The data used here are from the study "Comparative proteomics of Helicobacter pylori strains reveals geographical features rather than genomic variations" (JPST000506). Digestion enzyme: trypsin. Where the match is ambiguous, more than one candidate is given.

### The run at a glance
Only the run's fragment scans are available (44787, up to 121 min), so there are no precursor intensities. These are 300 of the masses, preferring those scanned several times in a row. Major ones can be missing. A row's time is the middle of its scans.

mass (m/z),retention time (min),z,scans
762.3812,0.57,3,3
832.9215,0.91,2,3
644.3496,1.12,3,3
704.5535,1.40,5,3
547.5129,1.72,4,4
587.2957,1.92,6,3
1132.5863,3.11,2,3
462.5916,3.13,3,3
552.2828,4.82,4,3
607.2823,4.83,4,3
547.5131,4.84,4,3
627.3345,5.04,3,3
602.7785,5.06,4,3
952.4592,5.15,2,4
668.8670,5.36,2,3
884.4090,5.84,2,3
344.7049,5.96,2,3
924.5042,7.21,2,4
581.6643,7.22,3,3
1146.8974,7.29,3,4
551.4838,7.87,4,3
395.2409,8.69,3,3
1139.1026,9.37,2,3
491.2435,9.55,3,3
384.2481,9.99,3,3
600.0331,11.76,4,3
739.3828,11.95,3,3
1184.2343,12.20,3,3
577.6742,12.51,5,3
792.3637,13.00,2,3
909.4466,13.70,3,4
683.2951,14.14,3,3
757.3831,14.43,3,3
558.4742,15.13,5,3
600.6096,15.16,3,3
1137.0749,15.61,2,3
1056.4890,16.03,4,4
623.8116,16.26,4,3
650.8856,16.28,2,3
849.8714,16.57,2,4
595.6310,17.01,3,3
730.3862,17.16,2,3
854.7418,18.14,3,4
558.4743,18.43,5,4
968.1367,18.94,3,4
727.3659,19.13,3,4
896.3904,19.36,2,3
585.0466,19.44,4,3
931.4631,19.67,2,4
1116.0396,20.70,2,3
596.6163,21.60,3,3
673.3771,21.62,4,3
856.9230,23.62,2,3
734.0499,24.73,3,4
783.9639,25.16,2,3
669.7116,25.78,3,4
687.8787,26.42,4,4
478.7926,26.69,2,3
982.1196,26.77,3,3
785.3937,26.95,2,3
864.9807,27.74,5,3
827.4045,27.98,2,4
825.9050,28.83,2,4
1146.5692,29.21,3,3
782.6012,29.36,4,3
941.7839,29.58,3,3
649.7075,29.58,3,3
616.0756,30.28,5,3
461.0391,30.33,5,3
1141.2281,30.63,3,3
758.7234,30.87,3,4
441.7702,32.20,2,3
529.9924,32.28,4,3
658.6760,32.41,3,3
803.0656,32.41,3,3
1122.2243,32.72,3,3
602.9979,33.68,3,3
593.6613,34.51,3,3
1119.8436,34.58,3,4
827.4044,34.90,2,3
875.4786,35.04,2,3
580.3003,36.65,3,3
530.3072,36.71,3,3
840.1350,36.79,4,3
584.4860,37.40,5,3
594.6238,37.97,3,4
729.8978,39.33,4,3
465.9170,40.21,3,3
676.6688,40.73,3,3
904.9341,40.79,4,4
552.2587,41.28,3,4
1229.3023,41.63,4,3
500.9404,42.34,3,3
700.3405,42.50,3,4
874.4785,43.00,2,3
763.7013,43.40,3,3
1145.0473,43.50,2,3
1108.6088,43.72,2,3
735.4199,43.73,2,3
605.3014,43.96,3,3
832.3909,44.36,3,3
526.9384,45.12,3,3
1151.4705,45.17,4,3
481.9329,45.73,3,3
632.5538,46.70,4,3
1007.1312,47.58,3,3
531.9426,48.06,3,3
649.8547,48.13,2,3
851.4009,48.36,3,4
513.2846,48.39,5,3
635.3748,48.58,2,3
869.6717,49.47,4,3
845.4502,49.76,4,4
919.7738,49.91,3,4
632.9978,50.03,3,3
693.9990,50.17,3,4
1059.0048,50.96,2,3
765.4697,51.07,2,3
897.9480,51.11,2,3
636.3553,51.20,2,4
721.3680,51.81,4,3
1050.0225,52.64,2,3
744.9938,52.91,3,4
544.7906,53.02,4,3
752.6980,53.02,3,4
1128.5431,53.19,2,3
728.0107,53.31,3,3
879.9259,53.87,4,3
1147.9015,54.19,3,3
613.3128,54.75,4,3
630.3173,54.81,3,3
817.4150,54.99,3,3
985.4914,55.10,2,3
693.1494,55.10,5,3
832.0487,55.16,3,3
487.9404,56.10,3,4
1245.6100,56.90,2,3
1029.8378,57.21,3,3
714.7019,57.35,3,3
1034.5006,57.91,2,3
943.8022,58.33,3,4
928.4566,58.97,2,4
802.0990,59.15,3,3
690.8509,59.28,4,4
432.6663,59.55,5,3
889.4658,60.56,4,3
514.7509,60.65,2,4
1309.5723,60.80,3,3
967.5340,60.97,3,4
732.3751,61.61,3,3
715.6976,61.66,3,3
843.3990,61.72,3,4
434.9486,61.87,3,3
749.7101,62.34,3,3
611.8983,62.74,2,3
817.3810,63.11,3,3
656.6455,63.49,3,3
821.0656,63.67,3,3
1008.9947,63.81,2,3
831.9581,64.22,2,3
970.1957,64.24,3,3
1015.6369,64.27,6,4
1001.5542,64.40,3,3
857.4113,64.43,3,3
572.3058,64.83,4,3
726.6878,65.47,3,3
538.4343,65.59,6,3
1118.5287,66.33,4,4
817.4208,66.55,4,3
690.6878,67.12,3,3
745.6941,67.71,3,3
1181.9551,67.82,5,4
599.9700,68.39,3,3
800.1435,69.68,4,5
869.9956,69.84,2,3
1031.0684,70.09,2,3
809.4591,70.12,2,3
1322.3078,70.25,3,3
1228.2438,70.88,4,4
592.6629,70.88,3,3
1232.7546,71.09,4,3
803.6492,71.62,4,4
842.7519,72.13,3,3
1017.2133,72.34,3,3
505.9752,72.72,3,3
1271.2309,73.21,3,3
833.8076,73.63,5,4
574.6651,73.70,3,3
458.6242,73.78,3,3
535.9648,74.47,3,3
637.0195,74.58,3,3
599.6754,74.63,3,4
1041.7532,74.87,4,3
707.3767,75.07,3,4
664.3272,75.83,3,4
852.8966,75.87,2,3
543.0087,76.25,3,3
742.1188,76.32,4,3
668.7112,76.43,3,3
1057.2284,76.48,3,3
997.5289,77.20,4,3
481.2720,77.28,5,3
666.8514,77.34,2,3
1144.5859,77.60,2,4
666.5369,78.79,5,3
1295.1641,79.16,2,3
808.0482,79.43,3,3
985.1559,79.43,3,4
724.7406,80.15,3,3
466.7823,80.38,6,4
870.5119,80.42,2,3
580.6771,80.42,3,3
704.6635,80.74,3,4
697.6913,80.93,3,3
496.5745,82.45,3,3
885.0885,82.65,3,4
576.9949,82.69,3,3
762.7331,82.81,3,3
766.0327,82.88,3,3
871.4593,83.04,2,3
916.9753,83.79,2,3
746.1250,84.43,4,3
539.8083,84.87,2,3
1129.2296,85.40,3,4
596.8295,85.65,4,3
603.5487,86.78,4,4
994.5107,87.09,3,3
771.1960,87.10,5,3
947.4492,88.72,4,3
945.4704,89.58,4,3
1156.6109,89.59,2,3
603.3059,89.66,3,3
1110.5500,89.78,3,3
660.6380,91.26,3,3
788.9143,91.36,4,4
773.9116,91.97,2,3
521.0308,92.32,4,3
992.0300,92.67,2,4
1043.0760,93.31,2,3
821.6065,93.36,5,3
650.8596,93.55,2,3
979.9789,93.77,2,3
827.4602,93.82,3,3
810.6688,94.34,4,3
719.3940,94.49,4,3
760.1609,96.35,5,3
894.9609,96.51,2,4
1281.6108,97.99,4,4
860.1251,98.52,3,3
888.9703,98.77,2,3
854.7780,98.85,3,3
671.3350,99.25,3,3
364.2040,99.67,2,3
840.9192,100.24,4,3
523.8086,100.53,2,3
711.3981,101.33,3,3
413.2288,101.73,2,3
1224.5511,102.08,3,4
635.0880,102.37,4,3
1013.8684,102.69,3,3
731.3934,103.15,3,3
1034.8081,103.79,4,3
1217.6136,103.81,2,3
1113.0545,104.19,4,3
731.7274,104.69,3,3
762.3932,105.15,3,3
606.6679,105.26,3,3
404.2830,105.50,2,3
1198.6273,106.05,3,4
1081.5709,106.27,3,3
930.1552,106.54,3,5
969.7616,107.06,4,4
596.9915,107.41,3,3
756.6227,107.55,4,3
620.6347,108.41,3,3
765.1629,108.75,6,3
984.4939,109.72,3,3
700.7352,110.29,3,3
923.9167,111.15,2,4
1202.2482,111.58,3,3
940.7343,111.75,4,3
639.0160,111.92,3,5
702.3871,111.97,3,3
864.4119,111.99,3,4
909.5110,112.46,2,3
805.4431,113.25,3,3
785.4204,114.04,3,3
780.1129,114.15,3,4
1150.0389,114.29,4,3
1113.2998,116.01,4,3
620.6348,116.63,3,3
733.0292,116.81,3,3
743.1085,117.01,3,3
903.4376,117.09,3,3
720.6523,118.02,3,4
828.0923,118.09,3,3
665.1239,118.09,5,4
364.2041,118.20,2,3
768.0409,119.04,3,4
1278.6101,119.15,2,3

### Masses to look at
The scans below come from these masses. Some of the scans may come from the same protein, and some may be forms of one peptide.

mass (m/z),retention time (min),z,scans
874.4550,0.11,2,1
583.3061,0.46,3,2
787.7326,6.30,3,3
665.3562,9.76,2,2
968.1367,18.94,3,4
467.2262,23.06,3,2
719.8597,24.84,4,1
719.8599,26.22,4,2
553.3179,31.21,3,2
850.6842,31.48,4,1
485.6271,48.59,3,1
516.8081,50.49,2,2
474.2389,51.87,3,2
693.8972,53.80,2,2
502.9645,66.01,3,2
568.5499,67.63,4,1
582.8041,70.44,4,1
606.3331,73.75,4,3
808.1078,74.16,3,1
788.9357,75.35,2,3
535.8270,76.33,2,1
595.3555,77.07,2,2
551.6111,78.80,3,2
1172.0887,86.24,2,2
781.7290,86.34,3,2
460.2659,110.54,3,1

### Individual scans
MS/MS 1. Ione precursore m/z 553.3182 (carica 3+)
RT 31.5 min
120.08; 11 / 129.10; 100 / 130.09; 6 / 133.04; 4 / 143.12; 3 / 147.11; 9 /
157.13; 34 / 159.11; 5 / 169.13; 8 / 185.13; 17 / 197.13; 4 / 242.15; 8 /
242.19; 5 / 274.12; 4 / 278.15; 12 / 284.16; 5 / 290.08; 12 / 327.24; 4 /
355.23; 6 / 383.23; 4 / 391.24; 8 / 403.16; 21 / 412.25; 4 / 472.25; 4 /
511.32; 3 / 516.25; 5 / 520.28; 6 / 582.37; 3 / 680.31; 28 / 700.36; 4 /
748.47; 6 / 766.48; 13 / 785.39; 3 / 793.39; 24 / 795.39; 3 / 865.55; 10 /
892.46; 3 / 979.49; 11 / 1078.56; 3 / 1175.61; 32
Fragment ions:
ion	m/z
y1 +K	147.11
y2 +M	278.15
y3 +I	391.24
y4 +E	520.28
y5 +C[Carbamidomethyl]	680.31
y6 +I	793.39
y7 +V	892.46
y8 +S	979.49
y9 +V	1078.56
y10 +P	1175.61
b2 +LA	185.13
b3 +G	242.15
b4 +L	355.23
b8	766.48
b9 +V	865.55
y1-18	129.10
y1-17	130.09
b8-18	748.47
a2	157.13
a4	327.24
int(PV-28)	169.13
int(PV)	197.13
int(LK)	242.19
int(IC[Carbamidomethyl])	274.12
int(C[Carbamidomethyl]E)	290.08
int(PVSV)	383.23
int(IC[Carbamidomethyl]E)	403.16
int(KPVS)	412.25
int(IC[Carbamidomethyl]EI)	516.25
Imm-C(cam)	133.04
Leading candidate: LAGLKPVSVIC[Carbamidomethyl]EIMK (99%)
Protein: 3,4-dihydroxy-2-butanone 4-phosphate synthase (ribB, A0A1Q9J9M0)

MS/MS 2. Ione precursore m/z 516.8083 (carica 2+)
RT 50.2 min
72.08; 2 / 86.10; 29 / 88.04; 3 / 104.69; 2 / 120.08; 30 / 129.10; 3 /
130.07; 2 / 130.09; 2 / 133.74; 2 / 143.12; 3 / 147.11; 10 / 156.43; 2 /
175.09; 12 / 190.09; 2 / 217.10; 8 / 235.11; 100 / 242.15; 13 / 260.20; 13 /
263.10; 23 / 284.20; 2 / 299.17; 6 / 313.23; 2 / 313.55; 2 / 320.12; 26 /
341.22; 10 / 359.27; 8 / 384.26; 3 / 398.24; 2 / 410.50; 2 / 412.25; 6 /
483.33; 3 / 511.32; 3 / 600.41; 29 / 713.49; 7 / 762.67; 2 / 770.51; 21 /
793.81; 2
Fragment ions:
ion	m/z
y1 +K	147.11
y2 +L	260.20
y3 +V	359.27
y6 +GAL	600.41
y7 +I	713.49
y8 +G	770.51
b2 +DF	263.10
b3 +G	320.12
y1-18	129.10
y1-17	130.09
a1	88.04
a2	235.11
int(IGA)	242.15
int(GIGA)	299.17
int(GALV)	341.22
Imm-V	72.08
Imm-L/I	86.10
Imm-F	120.08
Leading candidate: DFGIGALVLK (99%)
Protein: 3,4-dihydroxy-2-butanone 4-phosphate synthase (ribB, A0A1Q9J9M0)

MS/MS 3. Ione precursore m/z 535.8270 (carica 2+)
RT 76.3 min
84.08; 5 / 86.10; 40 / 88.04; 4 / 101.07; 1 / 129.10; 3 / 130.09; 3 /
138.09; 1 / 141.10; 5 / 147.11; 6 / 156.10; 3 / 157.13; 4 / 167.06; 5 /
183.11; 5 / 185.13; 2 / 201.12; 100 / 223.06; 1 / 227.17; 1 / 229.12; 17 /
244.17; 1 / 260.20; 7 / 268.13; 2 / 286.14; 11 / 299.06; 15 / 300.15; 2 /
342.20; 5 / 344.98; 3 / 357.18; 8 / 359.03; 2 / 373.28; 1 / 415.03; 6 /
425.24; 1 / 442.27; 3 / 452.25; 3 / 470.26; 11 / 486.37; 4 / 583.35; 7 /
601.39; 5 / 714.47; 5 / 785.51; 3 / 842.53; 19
Fragment ions:
ion	m/z
y1 +K	147.11
y2 +I	260.20
y3 +I	373.28
y4 +L	486.37
y5 +D	601.39
y6 +L	714.47
y7 +A	785.51
y8 +G	842.53
b2 +DL	229.12
b3 +G	286.14
b4 +A	357.18
b5 +L	470.26
y1-18	129.10
y1-17	130.09
b3-18	268.13
b5-18	452.25
a1	88.04
a2	201.12
a5	442.27
int(AL-28)	157.13
int(AL)	185.13
int(LI)	227.17
int(ALD)	300.15
int(LDL)	342.20
Imm-K-17	84.08
Imm-L/I	86.10
Leading candidate: DLGALDLIIK (99%)
Protein: 7-cyano-7-deazaguanine synthase (queC, A0A086RTZ9)

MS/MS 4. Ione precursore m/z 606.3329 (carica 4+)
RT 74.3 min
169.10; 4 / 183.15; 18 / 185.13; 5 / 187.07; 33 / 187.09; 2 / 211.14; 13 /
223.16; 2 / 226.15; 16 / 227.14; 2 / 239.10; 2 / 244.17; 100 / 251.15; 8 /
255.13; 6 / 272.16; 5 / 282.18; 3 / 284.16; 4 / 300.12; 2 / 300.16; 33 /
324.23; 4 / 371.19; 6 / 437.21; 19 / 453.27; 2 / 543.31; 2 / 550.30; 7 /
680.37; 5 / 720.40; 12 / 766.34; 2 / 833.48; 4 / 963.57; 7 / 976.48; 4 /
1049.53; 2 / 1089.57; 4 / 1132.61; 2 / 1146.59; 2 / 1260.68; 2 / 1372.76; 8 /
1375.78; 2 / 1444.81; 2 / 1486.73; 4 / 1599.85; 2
Fragment ions:
ion	m/z
y2 +PK	244.17
y5 +LAD	543.31
y5^2+	272.16
y6 +H	680.37
y9 +GLL	963.57
y13	1375.78
y15 +SH	1599.85
b2 +DA	187.07
b3 +L	300.16
b4 +A	371.19
y2-18	226.15
y2-17	227.14
int(AP)	169.10
int(PL-28)	183.15
int(AL)	185.13
int(PL)	211.14
int(LH-28)	223.16
int(LH)	251.15
int(LAP)	282.18
int(PLL)	324.23
int(HLAD)	437.21
int(PLLE)	453.27
Leading candidate: DALAPLLESHNNAIGLLHLADPK (90%)
Protein: a variant or close relative of Bifunctional protein GlmU (glmU, A0A1A9HDG3)

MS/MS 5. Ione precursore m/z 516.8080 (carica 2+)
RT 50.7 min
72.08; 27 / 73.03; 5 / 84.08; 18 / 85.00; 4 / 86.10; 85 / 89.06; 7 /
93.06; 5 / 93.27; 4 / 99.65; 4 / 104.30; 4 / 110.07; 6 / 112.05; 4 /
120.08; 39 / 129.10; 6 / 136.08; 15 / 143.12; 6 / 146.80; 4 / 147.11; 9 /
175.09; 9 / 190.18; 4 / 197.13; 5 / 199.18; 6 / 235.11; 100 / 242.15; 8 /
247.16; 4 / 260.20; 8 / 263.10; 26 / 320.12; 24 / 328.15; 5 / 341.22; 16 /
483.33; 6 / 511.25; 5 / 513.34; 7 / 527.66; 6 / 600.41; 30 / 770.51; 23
Same precursor as scan 2. Recurring here: that scan's b2, b3, y1, y2, y6 and y8.
Fragment ions:
ion	m/z
y1 +K	147.11
y2 +L	260.20
y6	600.41
y8 +GI	770.51
b2 +DF	263.10
b3 +G	320.12
y1-18	129.10
a2	235.11
int(IGA)	242.15
int(GALV)	341.22
Imm-V	72.08
Imm-K-17	84.08
Imm-L/I	86.10
Imm-F	120.08
Leading candidate: DFGIGALVLK (99%)
Protein: 3,4-dihydroxy-2-butanone 4-phosphate synthase (ribB, A0A1Q9J9M0)

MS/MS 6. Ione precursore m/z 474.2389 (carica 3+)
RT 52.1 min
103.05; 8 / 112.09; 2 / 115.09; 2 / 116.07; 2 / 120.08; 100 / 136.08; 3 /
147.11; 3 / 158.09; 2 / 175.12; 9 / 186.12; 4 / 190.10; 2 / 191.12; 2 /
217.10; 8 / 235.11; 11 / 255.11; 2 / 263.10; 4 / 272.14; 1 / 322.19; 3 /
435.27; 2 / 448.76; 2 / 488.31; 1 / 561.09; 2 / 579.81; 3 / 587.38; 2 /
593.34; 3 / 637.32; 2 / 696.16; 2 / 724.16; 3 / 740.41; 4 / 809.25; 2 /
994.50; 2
Fragment ions:
ion	m/z
y1 +R	175.12
y2 +F	322.19
y3 +I	435.27
y5 +GT	593.34
y6 +F	740.41
y7^2+ +R	448.76
y9^2+ +FD	579.81
y10^2+ +D	637.32
b2 +FD	263.10
y1-17	158.09
a2	235.11
int(DR)	272.14
Imm-R-17	112.09
Imm-F	120.08
Leading candidate: FDFDRFGTIFR (99%)
Protein: NADH-quinone oxidoreductase subunit B (nuoB, O25851)

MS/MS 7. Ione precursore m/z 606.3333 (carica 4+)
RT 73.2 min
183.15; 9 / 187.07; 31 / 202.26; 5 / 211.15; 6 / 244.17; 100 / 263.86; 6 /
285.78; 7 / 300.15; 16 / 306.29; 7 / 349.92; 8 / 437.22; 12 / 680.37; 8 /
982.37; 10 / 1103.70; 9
Same precursor as scan 4. The peaks in common include scan 4's b2, b3, y2 and y6.
Fragment ions:
ion	m/z
y2 +PK	244.17
y6	680.37
b2 +DA	187.07
b3 +L	300.15
int(PL-28)	183.15
int(PL)	211.15
int(HLAD)	437.22
Leading candidate: DALAPLLESHNNAIGLLHLADPK (60%)
Protein: a variant or close relative of Bifunctional protein GlmU (glmU, A0A1A9HDG3), if the peptide is right

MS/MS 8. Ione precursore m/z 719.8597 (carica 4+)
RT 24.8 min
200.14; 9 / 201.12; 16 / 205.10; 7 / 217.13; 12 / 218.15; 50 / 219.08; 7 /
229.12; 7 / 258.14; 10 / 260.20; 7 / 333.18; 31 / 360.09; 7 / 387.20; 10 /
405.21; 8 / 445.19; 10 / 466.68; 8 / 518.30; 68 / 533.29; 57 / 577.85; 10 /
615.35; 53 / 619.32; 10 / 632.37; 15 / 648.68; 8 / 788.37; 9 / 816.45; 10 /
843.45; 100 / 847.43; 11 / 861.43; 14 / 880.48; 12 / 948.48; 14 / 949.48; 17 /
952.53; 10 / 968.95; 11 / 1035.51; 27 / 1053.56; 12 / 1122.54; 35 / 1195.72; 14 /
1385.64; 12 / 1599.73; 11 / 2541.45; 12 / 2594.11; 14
Fragment ions:
ion	m/z
y2 +AK	218.15
y3 +D	333.18
y5 +SI	533.29
y6 +V	632.37
y8 +FT	880.48
b3 +KFE	405.21
b4 +L	518.30
b5 +P	615.35
b7 +PM	843.45
y2-18	200.14
y2-17	201.12
y5-18^2+	258.14
y21-18^2+	1122.54
int(ID)	229.12
Leading candidate: KFELPPMVSVNDSNHETAFTVSIDAK (90%)
Protein: 3,4-dihydroxy-2-butanone 4-phosphate synthase (ribB, A0A1Q9J9M0)

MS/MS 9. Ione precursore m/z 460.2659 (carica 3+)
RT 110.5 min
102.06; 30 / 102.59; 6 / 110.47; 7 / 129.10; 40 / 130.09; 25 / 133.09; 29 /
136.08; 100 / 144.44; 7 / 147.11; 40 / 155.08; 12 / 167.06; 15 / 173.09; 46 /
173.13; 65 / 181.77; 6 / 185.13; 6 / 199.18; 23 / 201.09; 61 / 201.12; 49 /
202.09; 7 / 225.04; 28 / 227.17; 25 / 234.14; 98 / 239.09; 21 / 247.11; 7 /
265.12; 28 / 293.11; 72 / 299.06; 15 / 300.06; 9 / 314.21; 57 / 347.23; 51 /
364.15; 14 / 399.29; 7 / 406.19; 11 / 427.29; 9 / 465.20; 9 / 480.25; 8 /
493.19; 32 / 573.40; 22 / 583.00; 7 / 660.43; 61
Fragment ions:
ion	m/z
y1 +K	147.11
y2 +S	234.14
y3 +I	347.23
y5 +LL	573.40
y6 +S	660.43
b2 +AE	201.09
b3 +Y	364.15
b4 +E	493.19
y1-18	129.10
y1-17	130.09
a2	173.09
a4	465.20
int(LS-28)	173.13
int(IL-28)	199.18
int(LS)	201.12
int(IL)	227.17
int(EY-28)	265.12
int(EY)	293.11
int(ILS)	314.21
int(YEI)	406.19
int(ILSL)	427.29
Imm-E	102.06
Imm-Y	136.08
Leading candidate: AEYEILSLLISK (99%)
Protein: Transcriptional regulatory protein ArsR (arsR, O24973)

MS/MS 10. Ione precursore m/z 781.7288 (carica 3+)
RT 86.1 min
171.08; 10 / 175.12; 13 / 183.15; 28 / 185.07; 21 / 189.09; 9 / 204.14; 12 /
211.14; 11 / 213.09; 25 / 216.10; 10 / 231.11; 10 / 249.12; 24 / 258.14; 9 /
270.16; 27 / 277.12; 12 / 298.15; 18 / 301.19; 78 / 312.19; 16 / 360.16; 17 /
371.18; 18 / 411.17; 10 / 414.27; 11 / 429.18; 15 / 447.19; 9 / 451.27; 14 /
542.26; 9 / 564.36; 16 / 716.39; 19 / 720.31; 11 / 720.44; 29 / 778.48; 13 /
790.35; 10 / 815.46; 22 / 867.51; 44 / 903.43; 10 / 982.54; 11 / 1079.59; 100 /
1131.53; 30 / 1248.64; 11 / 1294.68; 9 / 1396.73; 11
Fragment ions:
ion	m/z
y1 +R	175.12
y3 +YI	451.27
y4 +I	564.36
y6 +GV	720.44
y7 +F	867.51
y8 +D	982.54
y9 +P	1079.59
y11 +SQ	1294.68
b2 +EF	277.12
b3-18	360.16
b4-18	447.19
b6-18	720.31
a2	249.12
int(PIT)	312.19
int(LC[Carbamidomethyl]P)	371.18
Leading candidate: EFTSLC[Carbamidomethyl]PITSQPDFGVIYIR (90%)
Protein: NADPH-dependent 7-cyano-7-deazaguanine reductase (queF, A0A377IPU2)

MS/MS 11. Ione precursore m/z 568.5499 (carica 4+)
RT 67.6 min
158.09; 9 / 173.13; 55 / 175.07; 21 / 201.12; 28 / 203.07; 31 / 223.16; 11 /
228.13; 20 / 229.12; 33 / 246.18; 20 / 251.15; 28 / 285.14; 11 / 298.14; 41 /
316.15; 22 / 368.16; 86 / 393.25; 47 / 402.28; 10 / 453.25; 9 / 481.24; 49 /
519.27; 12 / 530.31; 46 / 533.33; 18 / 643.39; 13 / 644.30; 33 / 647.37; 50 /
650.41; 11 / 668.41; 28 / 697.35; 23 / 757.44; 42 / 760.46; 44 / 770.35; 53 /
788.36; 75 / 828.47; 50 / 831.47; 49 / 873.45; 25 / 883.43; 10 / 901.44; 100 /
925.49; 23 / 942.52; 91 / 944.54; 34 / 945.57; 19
Fragment ions:
ion	m/z
y2 +VK	246.18
y3 +F	393.25
y4 +H	530.31
y5 +L	643.39
y6 +N	757.44
y7 +A	828.47
y8 +N	942.52
b3 +TEH	368.16
b4 +L	481.24
b5 +Y	644.30
b7 +SG	788.36
b8 +L	901.44
y8-17	925.49
b7-18	770.35
b8-18	883.43
a4	453.25
a8	873.45
int(SL-28)	173.13
int(DS-28)	175.07
int(SL)	201.12
int(DS)	203.07
int(HL-28)	223.16
int(LN)	228.13
int(ID)	229.12
int(HL)	251.15
int(HF)	285.14
int(IDS-18)	298.14
int(IDS)	316.15
Leading candidate: TEHLYSGLIDSLNANLHFVK (99%)
Protein: Cag22 (cag22, Q6VRH1)
Probable co-eluting peptide: SRPLLTYILNMVRK (3+), giving y3 402.28, y4 533.33, y5 647.37, b6 668.41, b7 831.47

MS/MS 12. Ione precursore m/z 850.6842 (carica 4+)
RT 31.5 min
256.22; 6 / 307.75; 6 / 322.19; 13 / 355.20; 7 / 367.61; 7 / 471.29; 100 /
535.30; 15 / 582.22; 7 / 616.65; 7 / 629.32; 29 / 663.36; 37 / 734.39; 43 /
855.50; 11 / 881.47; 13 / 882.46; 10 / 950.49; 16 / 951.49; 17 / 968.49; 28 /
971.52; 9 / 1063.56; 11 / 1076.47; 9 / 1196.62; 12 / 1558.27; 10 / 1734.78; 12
Fragment ions:
ion	m/z
y4	471.29
y7 +LRD	855.50
b3 +AHL	322.19
b5 +NV	535.30
b6 +Q	663.36
b7 +A	734.39
b8 +F	881.47
b9 +S	968.49
b9-18	950.49
b10-18	1063.56
b9-18 isotope	951.49
Leading candidate: AHLNVQAFSLNPSISASLC[Carbamidomethyl]YQQDLRDPNLK (90%)
Protein: a variant or close relative of UDP-N-acetylmuramoyl-L-alanyl-D-glutamate--2,6-diaminopimelate ligase (murE, A0AAW8XCD6)

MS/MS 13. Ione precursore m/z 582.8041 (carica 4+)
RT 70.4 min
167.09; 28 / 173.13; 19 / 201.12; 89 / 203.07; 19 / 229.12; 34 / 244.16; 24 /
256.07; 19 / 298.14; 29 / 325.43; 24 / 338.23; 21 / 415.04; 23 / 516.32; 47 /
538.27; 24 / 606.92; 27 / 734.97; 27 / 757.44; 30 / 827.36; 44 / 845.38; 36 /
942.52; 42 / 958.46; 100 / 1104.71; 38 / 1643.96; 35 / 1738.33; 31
Fragment ions:
ion	m/z
y6	757.44
y8 +NA	942.52
b4	538.27
b7 +YSG	845.38
b8 +L	958.46
Leading candidate: [Carbamidomethyl]-TEHLYSGLIDSLNANLHFVK (20%); TEH[Carbamidomethyl]LYSGLIDSLNANLHFVK (15%)
The doubt is over which residue is modified.
Protein: Cag22 (cag22, Q6VRH1), if the peptide is right

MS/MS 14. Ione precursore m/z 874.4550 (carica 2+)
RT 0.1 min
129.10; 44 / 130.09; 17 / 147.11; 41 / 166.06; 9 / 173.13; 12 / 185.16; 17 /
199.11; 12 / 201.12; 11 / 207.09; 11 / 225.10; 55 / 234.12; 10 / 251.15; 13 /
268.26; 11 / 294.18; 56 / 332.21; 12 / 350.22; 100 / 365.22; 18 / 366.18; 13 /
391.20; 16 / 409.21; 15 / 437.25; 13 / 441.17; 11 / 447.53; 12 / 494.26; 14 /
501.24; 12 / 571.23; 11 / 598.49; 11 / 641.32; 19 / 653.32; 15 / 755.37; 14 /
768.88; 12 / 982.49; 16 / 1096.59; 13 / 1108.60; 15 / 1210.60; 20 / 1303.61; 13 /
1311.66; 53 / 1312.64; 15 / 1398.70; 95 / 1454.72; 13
Fragment ions:
ion	m/z
y1 +K	147.11
y2 +F	294.18
y3 +A	365.22
y4 +E	494.26
y5 +F	641.32
y6 +N	755.37
y8 +NL	982.49
y10 +DL	1210.60
y11 +T	1311.66
y12 +S	1398.70
b3 +VLH	350.22
b4 +S	437.25
b6 +TD	653.32
b13	1454.72
y1-18	129.10
y1-17	130.09
b3-18	332.21
a2	185.16
int(HS-18)	207.09
int(HS)	225.10
int(LH)	251.15
int(HSTD)	441.17
Leading candidate: VLHSTDLNLNFEAFK (99%)
Protein: Putative L-lactate dehydrogenase subunit YkgG (BCM300_00142, A0A238GTJ9)

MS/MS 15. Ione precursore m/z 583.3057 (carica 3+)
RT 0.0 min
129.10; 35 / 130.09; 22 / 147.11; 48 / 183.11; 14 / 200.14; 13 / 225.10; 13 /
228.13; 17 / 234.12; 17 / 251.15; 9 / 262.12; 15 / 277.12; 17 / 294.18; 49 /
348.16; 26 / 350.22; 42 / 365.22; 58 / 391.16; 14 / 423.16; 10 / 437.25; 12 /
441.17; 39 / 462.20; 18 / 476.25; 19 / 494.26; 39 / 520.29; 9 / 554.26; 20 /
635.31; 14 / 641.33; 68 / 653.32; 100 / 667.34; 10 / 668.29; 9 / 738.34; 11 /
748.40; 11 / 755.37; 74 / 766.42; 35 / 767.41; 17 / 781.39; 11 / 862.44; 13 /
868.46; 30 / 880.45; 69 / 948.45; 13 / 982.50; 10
The same neutral mass as scan 14, at another charge and at about the same time. The peaks in common include scan 14's b6, y1, y2, y3, y4, y5, y6 and y8.
Fragment ions:
ion	m/z
y1 +K	147.11
y2 +F	294.18
y3 +A	365.22
y3^2+	183.11
y4 +E	494.26
y5 +F	641.33
y6 +N	755.37
y7 +L	868.46
y8 +N	982.50
b3 +VLH	350.22
b4 +S	437.25
b6 +TD	653.32
b7 +L	766.42
b8 +N	880.45
y1-18	129.10
y1-17	130.09
y4-18	476.25
y6-17	738.34
b5-18	520.29
b6-18	635.31
b7-18	748.40
b8-18	862.44
int(LN-28)	200.14
int(HS)	225.10
int(LN)	228.13
int(NF-28)	234.12
int(LH)	251.15
int(NF)	262.12
int(FE)	277.12
int(FEA)	348.16
int(NFE)	391.16
int(HSTD)	441.17
int(NFEA)	462.20
Leading candidate: VLHSTDLNLNFEAFK (99%)
Protein: Putative L-lactate dehydrogenase subunit YkgG (BCM300_00142, A0A238GTJ9)

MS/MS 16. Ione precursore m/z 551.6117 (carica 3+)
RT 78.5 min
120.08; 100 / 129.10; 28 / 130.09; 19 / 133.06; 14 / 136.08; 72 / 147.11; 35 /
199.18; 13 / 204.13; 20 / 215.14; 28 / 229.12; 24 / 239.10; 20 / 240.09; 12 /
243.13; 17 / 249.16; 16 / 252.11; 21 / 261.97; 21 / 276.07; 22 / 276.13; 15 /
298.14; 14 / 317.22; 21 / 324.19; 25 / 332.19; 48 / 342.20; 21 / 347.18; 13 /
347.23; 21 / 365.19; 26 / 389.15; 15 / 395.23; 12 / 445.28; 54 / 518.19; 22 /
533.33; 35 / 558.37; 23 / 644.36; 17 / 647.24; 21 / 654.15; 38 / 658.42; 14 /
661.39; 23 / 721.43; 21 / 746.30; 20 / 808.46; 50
Fragment ions:
ion	m/z
y1 +K	147.11
y3 +SI	347.23
y5 +SV	533.33
y6 +Q	661.39
y7 +F	808.46
b2 +DC[Carbamidomethyl]	276.07
b3 +L	389.15
b4 +E	518.19
b5 +E	647.24
b6 +V	746.30
y1-18	129.10
y1-17	130.09
y4-17^2+	215.14
y6-17	644.36
int(EV)	229.12
int(LE)	243.13
int(FQ)	276.13
Imm-F	120.08
Leading candidate: DC[Carbamidomethyl]LEEVVFQSVSIK (99%)
Protein: 3-dehydroquinate synthase (aroB, A0AAE7PIA0)

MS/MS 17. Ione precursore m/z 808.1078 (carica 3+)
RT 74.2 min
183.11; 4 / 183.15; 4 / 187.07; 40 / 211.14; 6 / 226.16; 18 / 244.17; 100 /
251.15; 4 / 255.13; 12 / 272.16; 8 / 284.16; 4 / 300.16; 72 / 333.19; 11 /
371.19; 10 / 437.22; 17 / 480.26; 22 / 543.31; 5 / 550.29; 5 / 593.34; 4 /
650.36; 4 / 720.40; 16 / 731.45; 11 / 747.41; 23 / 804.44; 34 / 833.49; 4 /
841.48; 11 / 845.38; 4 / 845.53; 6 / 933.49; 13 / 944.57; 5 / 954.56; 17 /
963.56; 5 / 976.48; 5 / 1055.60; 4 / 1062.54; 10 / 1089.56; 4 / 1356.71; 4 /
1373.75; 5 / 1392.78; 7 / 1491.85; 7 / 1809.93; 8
Same neutral mass as scan 4, at another charge and at about the same time. Recurring here: scan 4's b2, b3, b4, y2, y5, y5^2+ and y9.
Fragment ions:
ion	m/z
y2 +PK	244.17
y5 +LAD	543.31
y5^2+	272.16
y9	963.56
b2 +DA	187.07
b3 +L	300.16
b4 +A	371.19
y2-18	226.16
int(PL-28)	183.15
int(PL)	211.14
int(LH)	251.15
int(HLAD)	437.22
Leading candidate: DALAPLLESHNNAIGLLHLADPK (90%)
Protein: a variant or close relative of Bifunctional protein GlmU (glmU, A0A1A9HDG3)

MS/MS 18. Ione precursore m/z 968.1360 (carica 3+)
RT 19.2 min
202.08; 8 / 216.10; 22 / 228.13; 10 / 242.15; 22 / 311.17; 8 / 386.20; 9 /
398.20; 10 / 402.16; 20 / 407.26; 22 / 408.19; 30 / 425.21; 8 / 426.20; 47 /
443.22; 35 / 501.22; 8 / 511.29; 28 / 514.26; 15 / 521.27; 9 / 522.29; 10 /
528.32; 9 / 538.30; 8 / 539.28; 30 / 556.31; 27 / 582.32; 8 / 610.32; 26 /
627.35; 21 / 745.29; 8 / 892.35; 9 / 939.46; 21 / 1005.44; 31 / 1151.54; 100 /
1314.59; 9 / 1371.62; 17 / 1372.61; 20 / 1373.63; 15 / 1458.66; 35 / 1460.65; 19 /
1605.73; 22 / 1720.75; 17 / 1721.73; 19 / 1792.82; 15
Fragment ions:
ion	m/z
y3 +FIK	407.26
y4 +D	522.29
y7 +C[Carbamidomethyl]KE	939.46
y9 +PD	1151.54
y10 +Y	1314.59
y11 +G	1371.62
y12 +S	1458.66
y13 +F	1605.73
y14 +D	1720.75
b3 +IGA	242.15
b5 +SN	443.22
b6 +I	556.31
b7 +A	627.35
b4-18	311.17
b5-18	425.21
b5-17	426.20
b6-18	538.30
b6-17	539.28
b7-17	610.32
a6	528.32
int(SN)	202.08
int(SQ)	216.10
int(NI)	228.13
int(ASNI)	386.20
int(SQAD)	402.16
int(PDC[Carbamidomethyl]K)	501.22
int(PDC[Carbamidomethyl]KED)	745.29
Leading candidate: IGASNIALGVSQADFSGYPDC[Carbamidomethyl]KEDFIK (60%); LGASNIALGVSQADFSGYPDC[Carbamidomethyl]KEDFIK (40%)
Leucine and isoleucine cannot be told apart here.
Protein: 7-cyano-7-deazaguanine synthase (queC, A0A086RTZ9)

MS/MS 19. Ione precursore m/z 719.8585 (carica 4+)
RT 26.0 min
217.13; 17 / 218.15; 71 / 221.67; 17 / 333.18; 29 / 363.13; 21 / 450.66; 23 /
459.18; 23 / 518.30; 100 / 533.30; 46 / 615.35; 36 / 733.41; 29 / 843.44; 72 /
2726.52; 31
The same precursor as scan 8. Recurring here: that scan's b4, b5, b7, y2, y3 and y5.
Fragment ions:
ion	m/z
y2 +AK	218.15
y3 +D	333.18
y5 +SI	533.30
y7 +TV	733.41
b4	518.30
b5 +P	615.35
b7 +PM	843.44
Leading candidate: KFELPPMVSVNDSNHETAFTVSIDAK (90%)
Protein: 3,4-dihydroxy-2-butanone 4-phosphate synthase (ribB, A0A1Q9J9M0)

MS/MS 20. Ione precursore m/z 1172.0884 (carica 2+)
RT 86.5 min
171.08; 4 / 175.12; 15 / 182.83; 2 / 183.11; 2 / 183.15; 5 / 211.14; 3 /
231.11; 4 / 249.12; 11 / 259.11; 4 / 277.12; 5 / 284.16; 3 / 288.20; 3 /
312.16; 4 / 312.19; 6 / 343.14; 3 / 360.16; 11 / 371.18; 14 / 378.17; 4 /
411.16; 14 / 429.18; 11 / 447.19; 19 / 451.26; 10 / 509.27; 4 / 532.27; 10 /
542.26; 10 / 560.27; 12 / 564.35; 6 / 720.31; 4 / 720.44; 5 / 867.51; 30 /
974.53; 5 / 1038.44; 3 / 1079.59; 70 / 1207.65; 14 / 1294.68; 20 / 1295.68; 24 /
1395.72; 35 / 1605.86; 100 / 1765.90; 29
The same neutral mass as scan 10, in a different charge state and at about the same time. Shared peaks include scan 10's b2, y1, y3, y4, y6, y7, y9 and y11.
Fragment ions:
ion	m/z
y1 +R	175.12
y2 +I	288.20
y3 +Y	451.26
y4 +I	564.35
y6 +GV	720.44
y7 +F	867.51
y9 +PD	1079.59
y10 +Q	1207.65
y11 +S	1294.68
y12 +T	1395.72
y14 +PI	1605.86
y15 +C[Carbamidomethyl]	1765.90
b2 +EF	277.12
b3 +T	378.17
b2-18	259.11
b3-18	360.16
b4-18	447.19
b5-18	560.27
b6-18	720.31
a2	249.12
int(PI-28)	183.15
int(PI)	211.14
int(PIT)	312.19
int(LC[Carbamidomethyl]P)	371.18
y11 isotope	1295.68
Leading candidate: EFTSLC[Carbamidomethyl]PITSQPDFGVIYIR (99%)
Protein: NADPH-dependent 7-cyano-7-deazaguanine reductase (queF, A0A377IPU2)

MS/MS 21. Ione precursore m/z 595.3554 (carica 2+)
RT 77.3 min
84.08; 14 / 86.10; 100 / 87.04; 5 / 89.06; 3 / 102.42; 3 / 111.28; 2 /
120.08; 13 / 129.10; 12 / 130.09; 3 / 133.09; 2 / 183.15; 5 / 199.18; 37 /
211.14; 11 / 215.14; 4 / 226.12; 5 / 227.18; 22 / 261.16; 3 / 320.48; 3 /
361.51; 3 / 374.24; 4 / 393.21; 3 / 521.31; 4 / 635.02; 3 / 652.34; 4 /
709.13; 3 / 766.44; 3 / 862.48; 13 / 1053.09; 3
Fragment ions:
ion	m/z
y2 +NK	261.16
y3 +L	374.24
y4 +F	521.31
y5 +M	652.34
y7 +PL	862.48
b2 +IL	227.18
y1-18	129.10
y1-17	130.09
a2	199.18
int(PL-28)	183.15
int(PL)	211.14
int(LT)	215.14
Imm-K-17	84.08
Imm-L/I	86.10
Imm-F	120.08
Leading candidate: ILTPLMFLNK (75%); IITPLMFLNK (20%)
Leucine and isoleucine cannot be told apart here.
Protein: 7-cyano-7-deazaguanine synthase (queC, A0A086RTZ9)

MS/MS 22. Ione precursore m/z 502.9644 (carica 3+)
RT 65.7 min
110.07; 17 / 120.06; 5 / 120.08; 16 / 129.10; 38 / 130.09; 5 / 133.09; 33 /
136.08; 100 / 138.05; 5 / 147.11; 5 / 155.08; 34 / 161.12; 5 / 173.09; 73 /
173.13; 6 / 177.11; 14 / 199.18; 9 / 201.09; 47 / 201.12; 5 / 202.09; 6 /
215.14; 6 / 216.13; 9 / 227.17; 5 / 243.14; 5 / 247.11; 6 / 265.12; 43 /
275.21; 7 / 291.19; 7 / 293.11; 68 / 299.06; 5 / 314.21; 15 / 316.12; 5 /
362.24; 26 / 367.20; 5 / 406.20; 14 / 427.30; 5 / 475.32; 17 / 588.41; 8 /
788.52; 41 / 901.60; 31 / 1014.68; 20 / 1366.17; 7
Against scan 9, this peptide measures about 128.10 Da heavier. Recurring here: that scan's b2 and y1. Shifted by that mass: that scan's y2 to 362.24 (y3 here), y3 to 475.32 (y4 here), y6 to 788.52 (y7 here).
Fragment ions:
ion	m/z
y1 +K	147.11
y2 +K	275.21
y3 +S	362.24
y4 +I	475.32
y5 +L	588.41
y7 +SL	788.52
y8 +L	901.60
y9 +I	1014.68
b2 +AE	201.09
y1-18	129.10
y1-17	130.09
a2	173.09
int(LS-28)	173.13
int(IL-28)	199.18
int(LS)	201.12
int(SK)	216.13
int(IL)	227.17
int(EY-28)	265.12
int(EY)	293.11
int(ILS)	314.21
int(YEI)	406.20
Imm-Y	136.08
Leading candidate: AEYEILSLLISKK (99%)
Protein: Transcriptional regulatory protein ArsR (arsR, O24973)

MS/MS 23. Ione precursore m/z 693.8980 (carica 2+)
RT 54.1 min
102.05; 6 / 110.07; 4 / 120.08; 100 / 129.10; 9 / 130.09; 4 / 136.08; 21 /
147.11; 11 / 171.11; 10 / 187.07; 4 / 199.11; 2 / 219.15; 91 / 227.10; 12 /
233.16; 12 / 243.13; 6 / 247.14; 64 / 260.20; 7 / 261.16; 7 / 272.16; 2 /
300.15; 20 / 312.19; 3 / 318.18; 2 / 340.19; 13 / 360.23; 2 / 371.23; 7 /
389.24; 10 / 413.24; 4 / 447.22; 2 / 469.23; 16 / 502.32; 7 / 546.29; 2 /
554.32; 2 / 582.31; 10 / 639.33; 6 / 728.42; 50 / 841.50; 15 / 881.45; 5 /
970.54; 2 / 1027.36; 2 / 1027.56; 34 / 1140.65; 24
Fragment ions:
ion	m/z
y1 +K	147.11
y2 +L	260.20
y3 +E	389.24
y4 +I	502.32
y6 +PE	728.42
y7 +L	841.50
y8 +E	970.54
y9 +G	1027.56
y10 +L	1140.65
b2 +VF	247.14
b3 +L	360.23
b5 +GE	546.29
y1-18	129.10
y1-17	130.09
y3-18	371.23
a2	219.15
int(LG)	171.11
int(GE)	187.07
int(PE-28)	199.11
int(PE)	227.10
int(FL-28)	233.16
int(EL)	243.13
int(FL)	261.16
int(LGE)	300.15
int(FLG)	318.18
int(ELP)	340.19
int(LGEL)	413.24
int(FLGE)	447.22
int(ELPE)	469.23
int(PEIEL)	582.31
Imm-E	102.05
Imm-F	120.08
Leading candidate: VFLGELPEIELK (99%)
Protein: 3-dehydroquinate synthase (aroB, A0AAE7PIA0)

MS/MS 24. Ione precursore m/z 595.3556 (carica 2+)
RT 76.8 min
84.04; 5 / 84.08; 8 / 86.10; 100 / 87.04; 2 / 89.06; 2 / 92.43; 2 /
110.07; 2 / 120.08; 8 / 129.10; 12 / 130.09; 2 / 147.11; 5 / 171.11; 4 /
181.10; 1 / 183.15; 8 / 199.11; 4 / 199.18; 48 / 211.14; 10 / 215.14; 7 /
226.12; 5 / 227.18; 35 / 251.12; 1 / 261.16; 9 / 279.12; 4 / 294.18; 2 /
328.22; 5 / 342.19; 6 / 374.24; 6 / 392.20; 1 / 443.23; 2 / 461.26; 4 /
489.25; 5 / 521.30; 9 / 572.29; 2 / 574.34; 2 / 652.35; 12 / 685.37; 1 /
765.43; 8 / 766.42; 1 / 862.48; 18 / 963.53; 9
Fragment ions:
ion	m/z
y1 +K	147.11
y2 +N	261.16
y3 +L	374.24
y4 +F	521.30
y5 +M	652.35
y6 +L	765.43
y7 +P	862.48
y8 +T	963.53
b2 +IL	227.18
b3 +T	328.22
y1-18	129.10
y1-17	130.09
a2	199.18
int(TP-28)	171.11
int(TP-18)	181.10
int(PL-28)	183.15
int(TP)	199.11
int(PL)	211.14
int(LT)	215.14
int(MF-28)	251.12
int(MF)	279.12
int(PLM)	342.19
int(LMF)	392.20
int(TPLM)	443.23
int(PLMF)	489.25
Imm-K-17	84.08
Imm-L/I	86.10
Imm-F	120.08
Leading candidate: ILTPLMFLNK (75%); IITPLMFLNK (20%)
Leucine and isoleucine cannot be told apart here.
Protein: 7-cyano-7-deazaguanine synthase (queC, A0A086RTZ9)

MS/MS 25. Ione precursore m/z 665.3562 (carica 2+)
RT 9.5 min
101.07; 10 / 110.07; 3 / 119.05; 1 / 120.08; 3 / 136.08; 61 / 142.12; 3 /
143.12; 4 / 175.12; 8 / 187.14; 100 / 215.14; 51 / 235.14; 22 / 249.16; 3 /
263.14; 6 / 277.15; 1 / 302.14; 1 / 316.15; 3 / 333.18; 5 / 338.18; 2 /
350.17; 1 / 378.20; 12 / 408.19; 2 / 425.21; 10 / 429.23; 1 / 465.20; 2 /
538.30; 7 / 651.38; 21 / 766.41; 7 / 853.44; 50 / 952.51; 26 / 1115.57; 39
Fragment ions:
ion	m/z
y1 +R	175.12
y2 +Y	338.18
y3 +S	425.21
y4 +I	538.30
y5 +L	651.38
y6 +D	766.41
y7 +S	853.44
y8 +V	952.51
y9 +Y	1115.57
b2 +TL	215.14
b3 +Y	378.20
y3-17	408.19
a2	187.14
int(YV-28)	235.14
int(LY-28)	249.16
int(YV)	263.14
int(LY)	277.15
int(VSD)	302.14
int(SDL)	316.15
int(YVS)	350.17
int(SDLI)	429.23
int(YVSD)	465.20
Imm-Y	136.08
Leading candidate: TLYVSDLISYR (99%)
Protein: 3,4-dihydroxy-2-butanone 4-phosphate synthase (ribB, A0A1Q9J9M0)

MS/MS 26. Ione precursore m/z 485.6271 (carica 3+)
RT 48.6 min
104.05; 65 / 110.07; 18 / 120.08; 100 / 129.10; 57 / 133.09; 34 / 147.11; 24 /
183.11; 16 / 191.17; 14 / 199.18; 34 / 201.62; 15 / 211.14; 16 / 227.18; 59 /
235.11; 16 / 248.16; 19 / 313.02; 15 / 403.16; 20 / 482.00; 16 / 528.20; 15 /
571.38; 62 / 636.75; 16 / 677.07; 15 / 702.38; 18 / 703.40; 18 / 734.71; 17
Fragment ions:
ion	m/z
y1 +K	147.11
y2 +T	248.16
y5 +PLI	571.38
b2 +IL	227.18
y1-18	129.10
a2	199.18
Imm-M	104.05
Leading candidate: ILILNADMPLITK (90%)
Protein: a variant or close relative of Bifunctional protein GlmU (glmU, A0A1A9HDG3)

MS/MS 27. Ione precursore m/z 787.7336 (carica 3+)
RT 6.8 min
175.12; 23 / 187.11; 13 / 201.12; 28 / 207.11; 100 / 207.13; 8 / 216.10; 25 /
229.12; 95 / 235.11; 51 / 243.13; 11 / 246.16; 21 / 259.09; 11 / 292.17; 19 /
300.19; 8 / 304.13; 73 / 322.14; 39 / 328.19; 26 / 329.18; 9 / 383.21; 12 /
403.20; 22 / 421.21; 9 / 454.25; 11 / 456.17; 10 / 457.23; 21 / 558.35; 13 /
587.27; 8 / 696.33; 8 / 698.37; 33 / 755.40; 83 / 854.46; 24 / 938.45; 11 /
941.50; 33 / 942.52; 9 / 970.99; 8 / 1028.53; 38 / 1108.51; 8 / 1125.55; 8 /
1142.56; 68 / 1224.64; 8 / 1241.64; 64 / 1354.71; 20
Fragment ions:
ion	m/z
y1 +R	175.12
y2 +A	246.16
y3 +H	383.21
y4 +A	454.25
y6 +PF	698.37
y7 +G	755.40
y8 +V	854.46
y9 +S	941.50
y10 +S	1028.53
y11 +N	1142.56
y12 +V	1241.64
y13 +I	1354.71
y18^2+	970.99
b2 +AY	235.11
b3 +S	322.14
b4 +V	421.21
y11-17	1125.55
b3-18	304.13
b4-18	403.20
a2	207.11
int(SV)	187.11
int(SQ)	216.10
int(IE)	243.13
int(EE)	259.09
int(SVI)	300.19
int(SQI)	329.18
Leading candidate: AYSVIEESQIVNSSVGPFAHAR (99%)
Protein: Bifunctional protein GlmU (glmU, A0A1A9HDG3)

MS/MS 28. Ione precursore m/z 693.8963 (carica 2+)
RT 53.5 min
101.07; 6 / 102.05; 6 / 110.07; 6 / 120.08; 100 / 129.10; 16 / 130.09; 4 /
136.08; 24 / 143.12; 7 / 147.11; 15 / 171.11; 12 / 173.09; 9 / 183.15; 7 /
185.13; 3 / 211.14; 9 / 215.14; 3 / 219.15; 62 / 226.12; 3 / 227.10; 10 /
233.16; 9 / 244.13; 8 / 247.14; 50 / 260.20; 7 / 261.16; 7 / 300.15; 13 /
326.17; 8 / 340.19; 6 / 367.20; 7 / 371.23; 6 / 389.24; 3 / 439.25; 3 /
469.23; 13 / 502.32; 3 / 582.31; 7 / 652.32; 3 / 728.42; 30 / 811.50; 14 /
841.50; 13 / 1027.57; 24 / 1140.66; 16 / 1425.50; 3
The same precursor as scan 23. The peaks in common include scan 23's y1, y2, y3, y4, y6, y7, y9 and y10.
Fragment ions:
ion	m/z
y1 +K	147.11
y2 +L	260.20
y3 +E	389.24
y4 +I	502.32
y6 +PE	728.42
y7 +L	841.50
y9 +GE	1027.57
y10 +L	1140.66
b2 +VF	247.14
y1-18	129.10
y1-17	130.09
y3-18	371.23
a2	219.15
int(LG-28)	143.12
int(LG)	171.11
int(LP-28)	183.15
int(LP)	211.14
int(PE)	227.10
int(FL-28)	233.16
int(FL)	261.16
int(LGE)	300.15
int(ELP)	340.19
int(ELPE)	469.23
int(PEIEL)	582.31
Imm-E	102.05
Imm-F	120.08
Leading candidate: VFLGELPEIELK (99%)
Protein: 3-dehydroquinate synthase (aroB, A0AAE7PIA0)

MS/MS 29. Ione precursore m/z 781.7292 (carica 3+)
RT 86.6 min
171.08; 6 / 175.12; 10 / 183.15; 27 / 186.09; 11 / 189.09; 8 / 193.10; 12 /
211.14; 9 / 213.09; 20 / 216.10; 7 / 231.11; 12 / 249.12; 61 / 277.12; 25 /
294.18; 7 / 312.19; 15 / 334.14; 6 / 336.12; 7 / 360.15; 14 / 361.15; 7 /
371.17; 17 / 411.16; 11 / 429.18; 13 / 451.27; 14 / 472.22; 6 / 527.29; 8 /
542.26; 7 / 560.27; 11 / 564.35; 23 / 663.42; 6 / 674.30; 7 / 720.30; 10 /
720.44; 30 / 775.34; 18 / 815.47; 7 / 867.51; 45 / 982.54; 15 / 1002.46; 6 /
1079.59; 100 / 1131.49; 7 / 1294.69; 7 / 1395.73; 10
The same precursor as scan 10. Shared peaks include scan 10's b2, y1, y3, y4, y6, y7, y8 and y9.
Fragment ions:
ion	m/z
y1 +R	175.12
y3 +YI	451.27
y4 +I	564.35
y5 +V	663.42
y6 +G	720.44
y7 +F	867.51
y8 +D	982.54
y9 +P	1079.59
y12 +TSQ	1395.73
b2 +EF	277.12
b3-18	360.15
b5-18	560.27
b6-18	720.30
a2	249.12
int(TS-18)	171.08
int(PI-28)	183.15
int(TS)	189.09
int(PI)	211.14
int(PD)	213.09
int(SQ)	216.10
int(PIT-18)	294.18
int(PIT)	312.19
int(SLC[Carbamidomethyl])	361.15
int(LC[Carbamidomethyl]P)	371.17
int(C[Carbamidomethyl]PIT)	472.22
int(PITSQ)	527.29
Leading candidate: EFTSLC[Carbamidomethyl]PITSQPDFGVIYIR (99%)
Protein: NADPH-dependent 7-cyano-7-deazaguanine reductase (queF, A0A377IPU2)

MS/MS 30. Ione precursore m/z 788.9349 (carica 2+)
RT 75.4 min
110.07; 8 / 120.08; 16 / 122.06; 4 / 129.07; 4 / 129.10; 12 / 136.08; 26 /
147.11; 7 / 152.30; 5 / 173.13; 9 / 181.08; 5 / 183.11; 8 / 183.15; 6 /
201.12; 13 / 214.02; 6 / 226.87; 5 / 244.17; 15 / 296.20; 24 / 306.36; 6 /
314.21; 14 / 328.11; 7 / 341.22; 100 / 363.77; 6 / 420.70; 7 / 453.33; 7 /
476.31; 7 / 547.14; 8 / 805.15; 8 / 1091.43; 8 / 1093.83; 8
Fragment ions:
ion	m/z
y1 +K	147.11
y2 +P	244.17
y3 +P	341.22
b2 +IS	201.12
b3 +L	314.21
y1-18	129.10
b2-18	183.11
b3-18	296.20
a2	173.13
Imm-F	120.08
Imm-Y	136.08
Leading candidate: ISLLGYEFEAIPPK (90%)
Protein: RNA pseudouridylate synthase (HGK51_04665, A0ABD7CCZ5)

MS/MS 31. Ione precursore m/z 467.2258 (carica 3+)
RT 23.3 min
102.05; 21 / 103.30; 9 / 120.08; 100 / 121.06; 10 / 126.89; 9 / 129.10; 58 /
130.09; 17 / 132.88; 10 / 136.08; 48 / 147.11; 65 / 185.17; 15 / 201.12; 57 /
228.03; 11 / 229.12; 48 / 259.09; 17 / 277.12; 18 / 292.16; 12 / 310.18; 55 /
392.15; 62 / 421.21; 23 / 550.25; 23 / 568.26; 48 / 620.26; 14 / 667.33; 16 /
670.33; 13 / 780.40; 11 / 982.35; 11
Fragment ions:
ion	m/z
y1 +K	147.11
y2 +Y	310.18
y4 +EE	568.26
y5 +V	667.33
y6 +L	780.40
b2 +VE	229.12
b5 +FED	620.26
y1-18	129.10
y1-17	130.09
y2-18	292.16
y3-18	421.21
y4-18	550.25
a2	201.12
int(EE)	259.09
int(EF)	277.12
int(FED)	392.15
Imm-E	102.05
Imm-F	120.08
Imm-Y	136.08
Leading candidate: VEFEDLVEEYK (99%)
Protein: Putative L-lactate dehydrogenase subunit YkgG (BCM300_00142, A0A238GTJ9)

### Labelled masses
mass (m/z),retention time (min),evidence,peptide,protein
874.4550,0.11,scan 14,VLHSTDLNLNFEAFK,Putative L-lactate dehydrogenase subunit YkgG (A0A238GTJ9)
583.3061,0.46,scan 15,VLHSTDLNLNFEAFK,Putative L-lactate dehydrogenase subunit YkgG (A0A238GTJ9)
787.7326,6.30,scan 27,AYSVIEESQIVNSSVGPFAHAR,glmU
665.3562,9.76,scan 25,TLYVSDLISYR,ribB
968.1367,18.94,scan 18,IGASNIALGVSQADFSGYPDC[Carbamidomethyl]KEDFIK (I or L uncertain),queC
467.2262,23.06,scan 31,VEFEDLVEEYK,Putative L-lactate dehydrogenase subunit YkgG (A0A238GTJ9)
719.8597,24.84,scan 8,KFELPPMVSVNDSNHETAFTVSIDAK,ribB
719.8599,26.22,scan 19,KFELPPMVSVNDSNHETAFTVSIDAK,ribB
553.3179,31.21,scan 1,LAGLKPVSVIC[Carbamidomethyl]EIMK,ribB
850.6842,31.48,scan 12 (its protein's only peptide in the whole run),AHLNVQAFSLNPSISASLC[Carbamidomethyl]YQQDLRDPNLK,a variant or close relative of murE (rests on one peptide)
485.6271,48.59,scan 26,ILILNADMPLITK,a variant or close relative of glmU
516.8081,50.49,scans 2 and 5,DFGIGALVLK,ribB
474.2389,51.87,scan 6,FDFDRFGTIFR,nuoB
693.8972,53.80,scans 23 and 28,VFLGELPEIELK,aroB
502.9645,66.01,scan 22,AEYEILSLLISKK,arsR
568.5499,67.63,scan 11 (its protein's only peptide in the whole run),TEHLYSGLIDSLNANLHFVK,cag22 (rests on one peptide)
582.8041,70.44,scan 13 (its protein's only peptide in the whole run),[Carbamidomethyl]-TEHLYSGLIDSLNANLHFVK (only a guess),"cag22, if the peptide is right (rests on one peptide)"
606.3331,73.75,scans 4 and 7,DALAPLLESHNNAIGLLHLADPK,a variant or close relative of glmU
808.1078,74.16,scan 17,DALAPLLESHNNAIGLLHLADPK,a variant or close relative of glmU
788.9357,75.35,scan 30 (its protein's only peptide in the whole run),ISLLGYEFEAIPPK,RNA pseudouridylate synthase (A0ABD7CCZ5) (rests on one peptide)
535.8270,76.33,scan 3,DLGALDLIIK,queC
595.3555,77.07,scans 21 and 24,ILTPLMFLNK (I or L uncertain),queC
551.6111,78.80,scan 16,DC[Carbamidomethyl]LEEVVFQSVSIK,aroB
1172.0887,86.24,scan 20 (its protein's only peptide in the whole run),EFTSLC[Carbamidomethyl]PITSQPDFGVIYIR,queF (rests on one peptide)
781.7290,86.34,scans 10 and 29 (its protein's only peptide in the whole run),EFTSLC[Carbamidomethyl]PITSQPDFGVIYIR,queF (rests on one peptide)
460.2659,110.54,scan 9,AEYEILSLLISK,arsR

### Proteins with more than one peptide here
- Scans 1, 2, 5, 8, 19 and 25: 4 peptides of 3,4-dihydroxy-2-butanone 4-phosphate synthase (ribB, A0A1Q9J9M0). These scans cover residues 67-92, 152-166, 190-200 and 301-310 of its 344 residues.
- Scans 3, 18, 21 and 24: 3 peptides of 7-cyano-7-deazaguanine synthase (queC, A0A086RTZ9). These scans cover residues 116-142, 158-167 and 176-185 of its 226 residues.
- Scans 4, 17, 26 and 27: 3 peptides of Bifunctional protein GlmU (glmU, A0A1A9HDG3) or of its close relatives. Scan 7 may belong here too.
- Scans 9 and 22: 2 peptides of Transcriptional regulatory protein ArsR (arsR, O24973). These scans cover residues 155-167 of its 225 residues.
- Scans 14, 15 and 31: 2 peptides of Putative L-lactate dehydrogenase subunit YkgG (BCM300_00142, A0A238GTJ9). These scans cover residues 32-42 and 76-90 of its 211 residues.
- Scans 16, 23 and 28: 2 peptides of 3-dehydroquinate synthase (aroB, A0AAE7PIA0). These scans cover residues 15-26 and 197-210 of its 343 residues.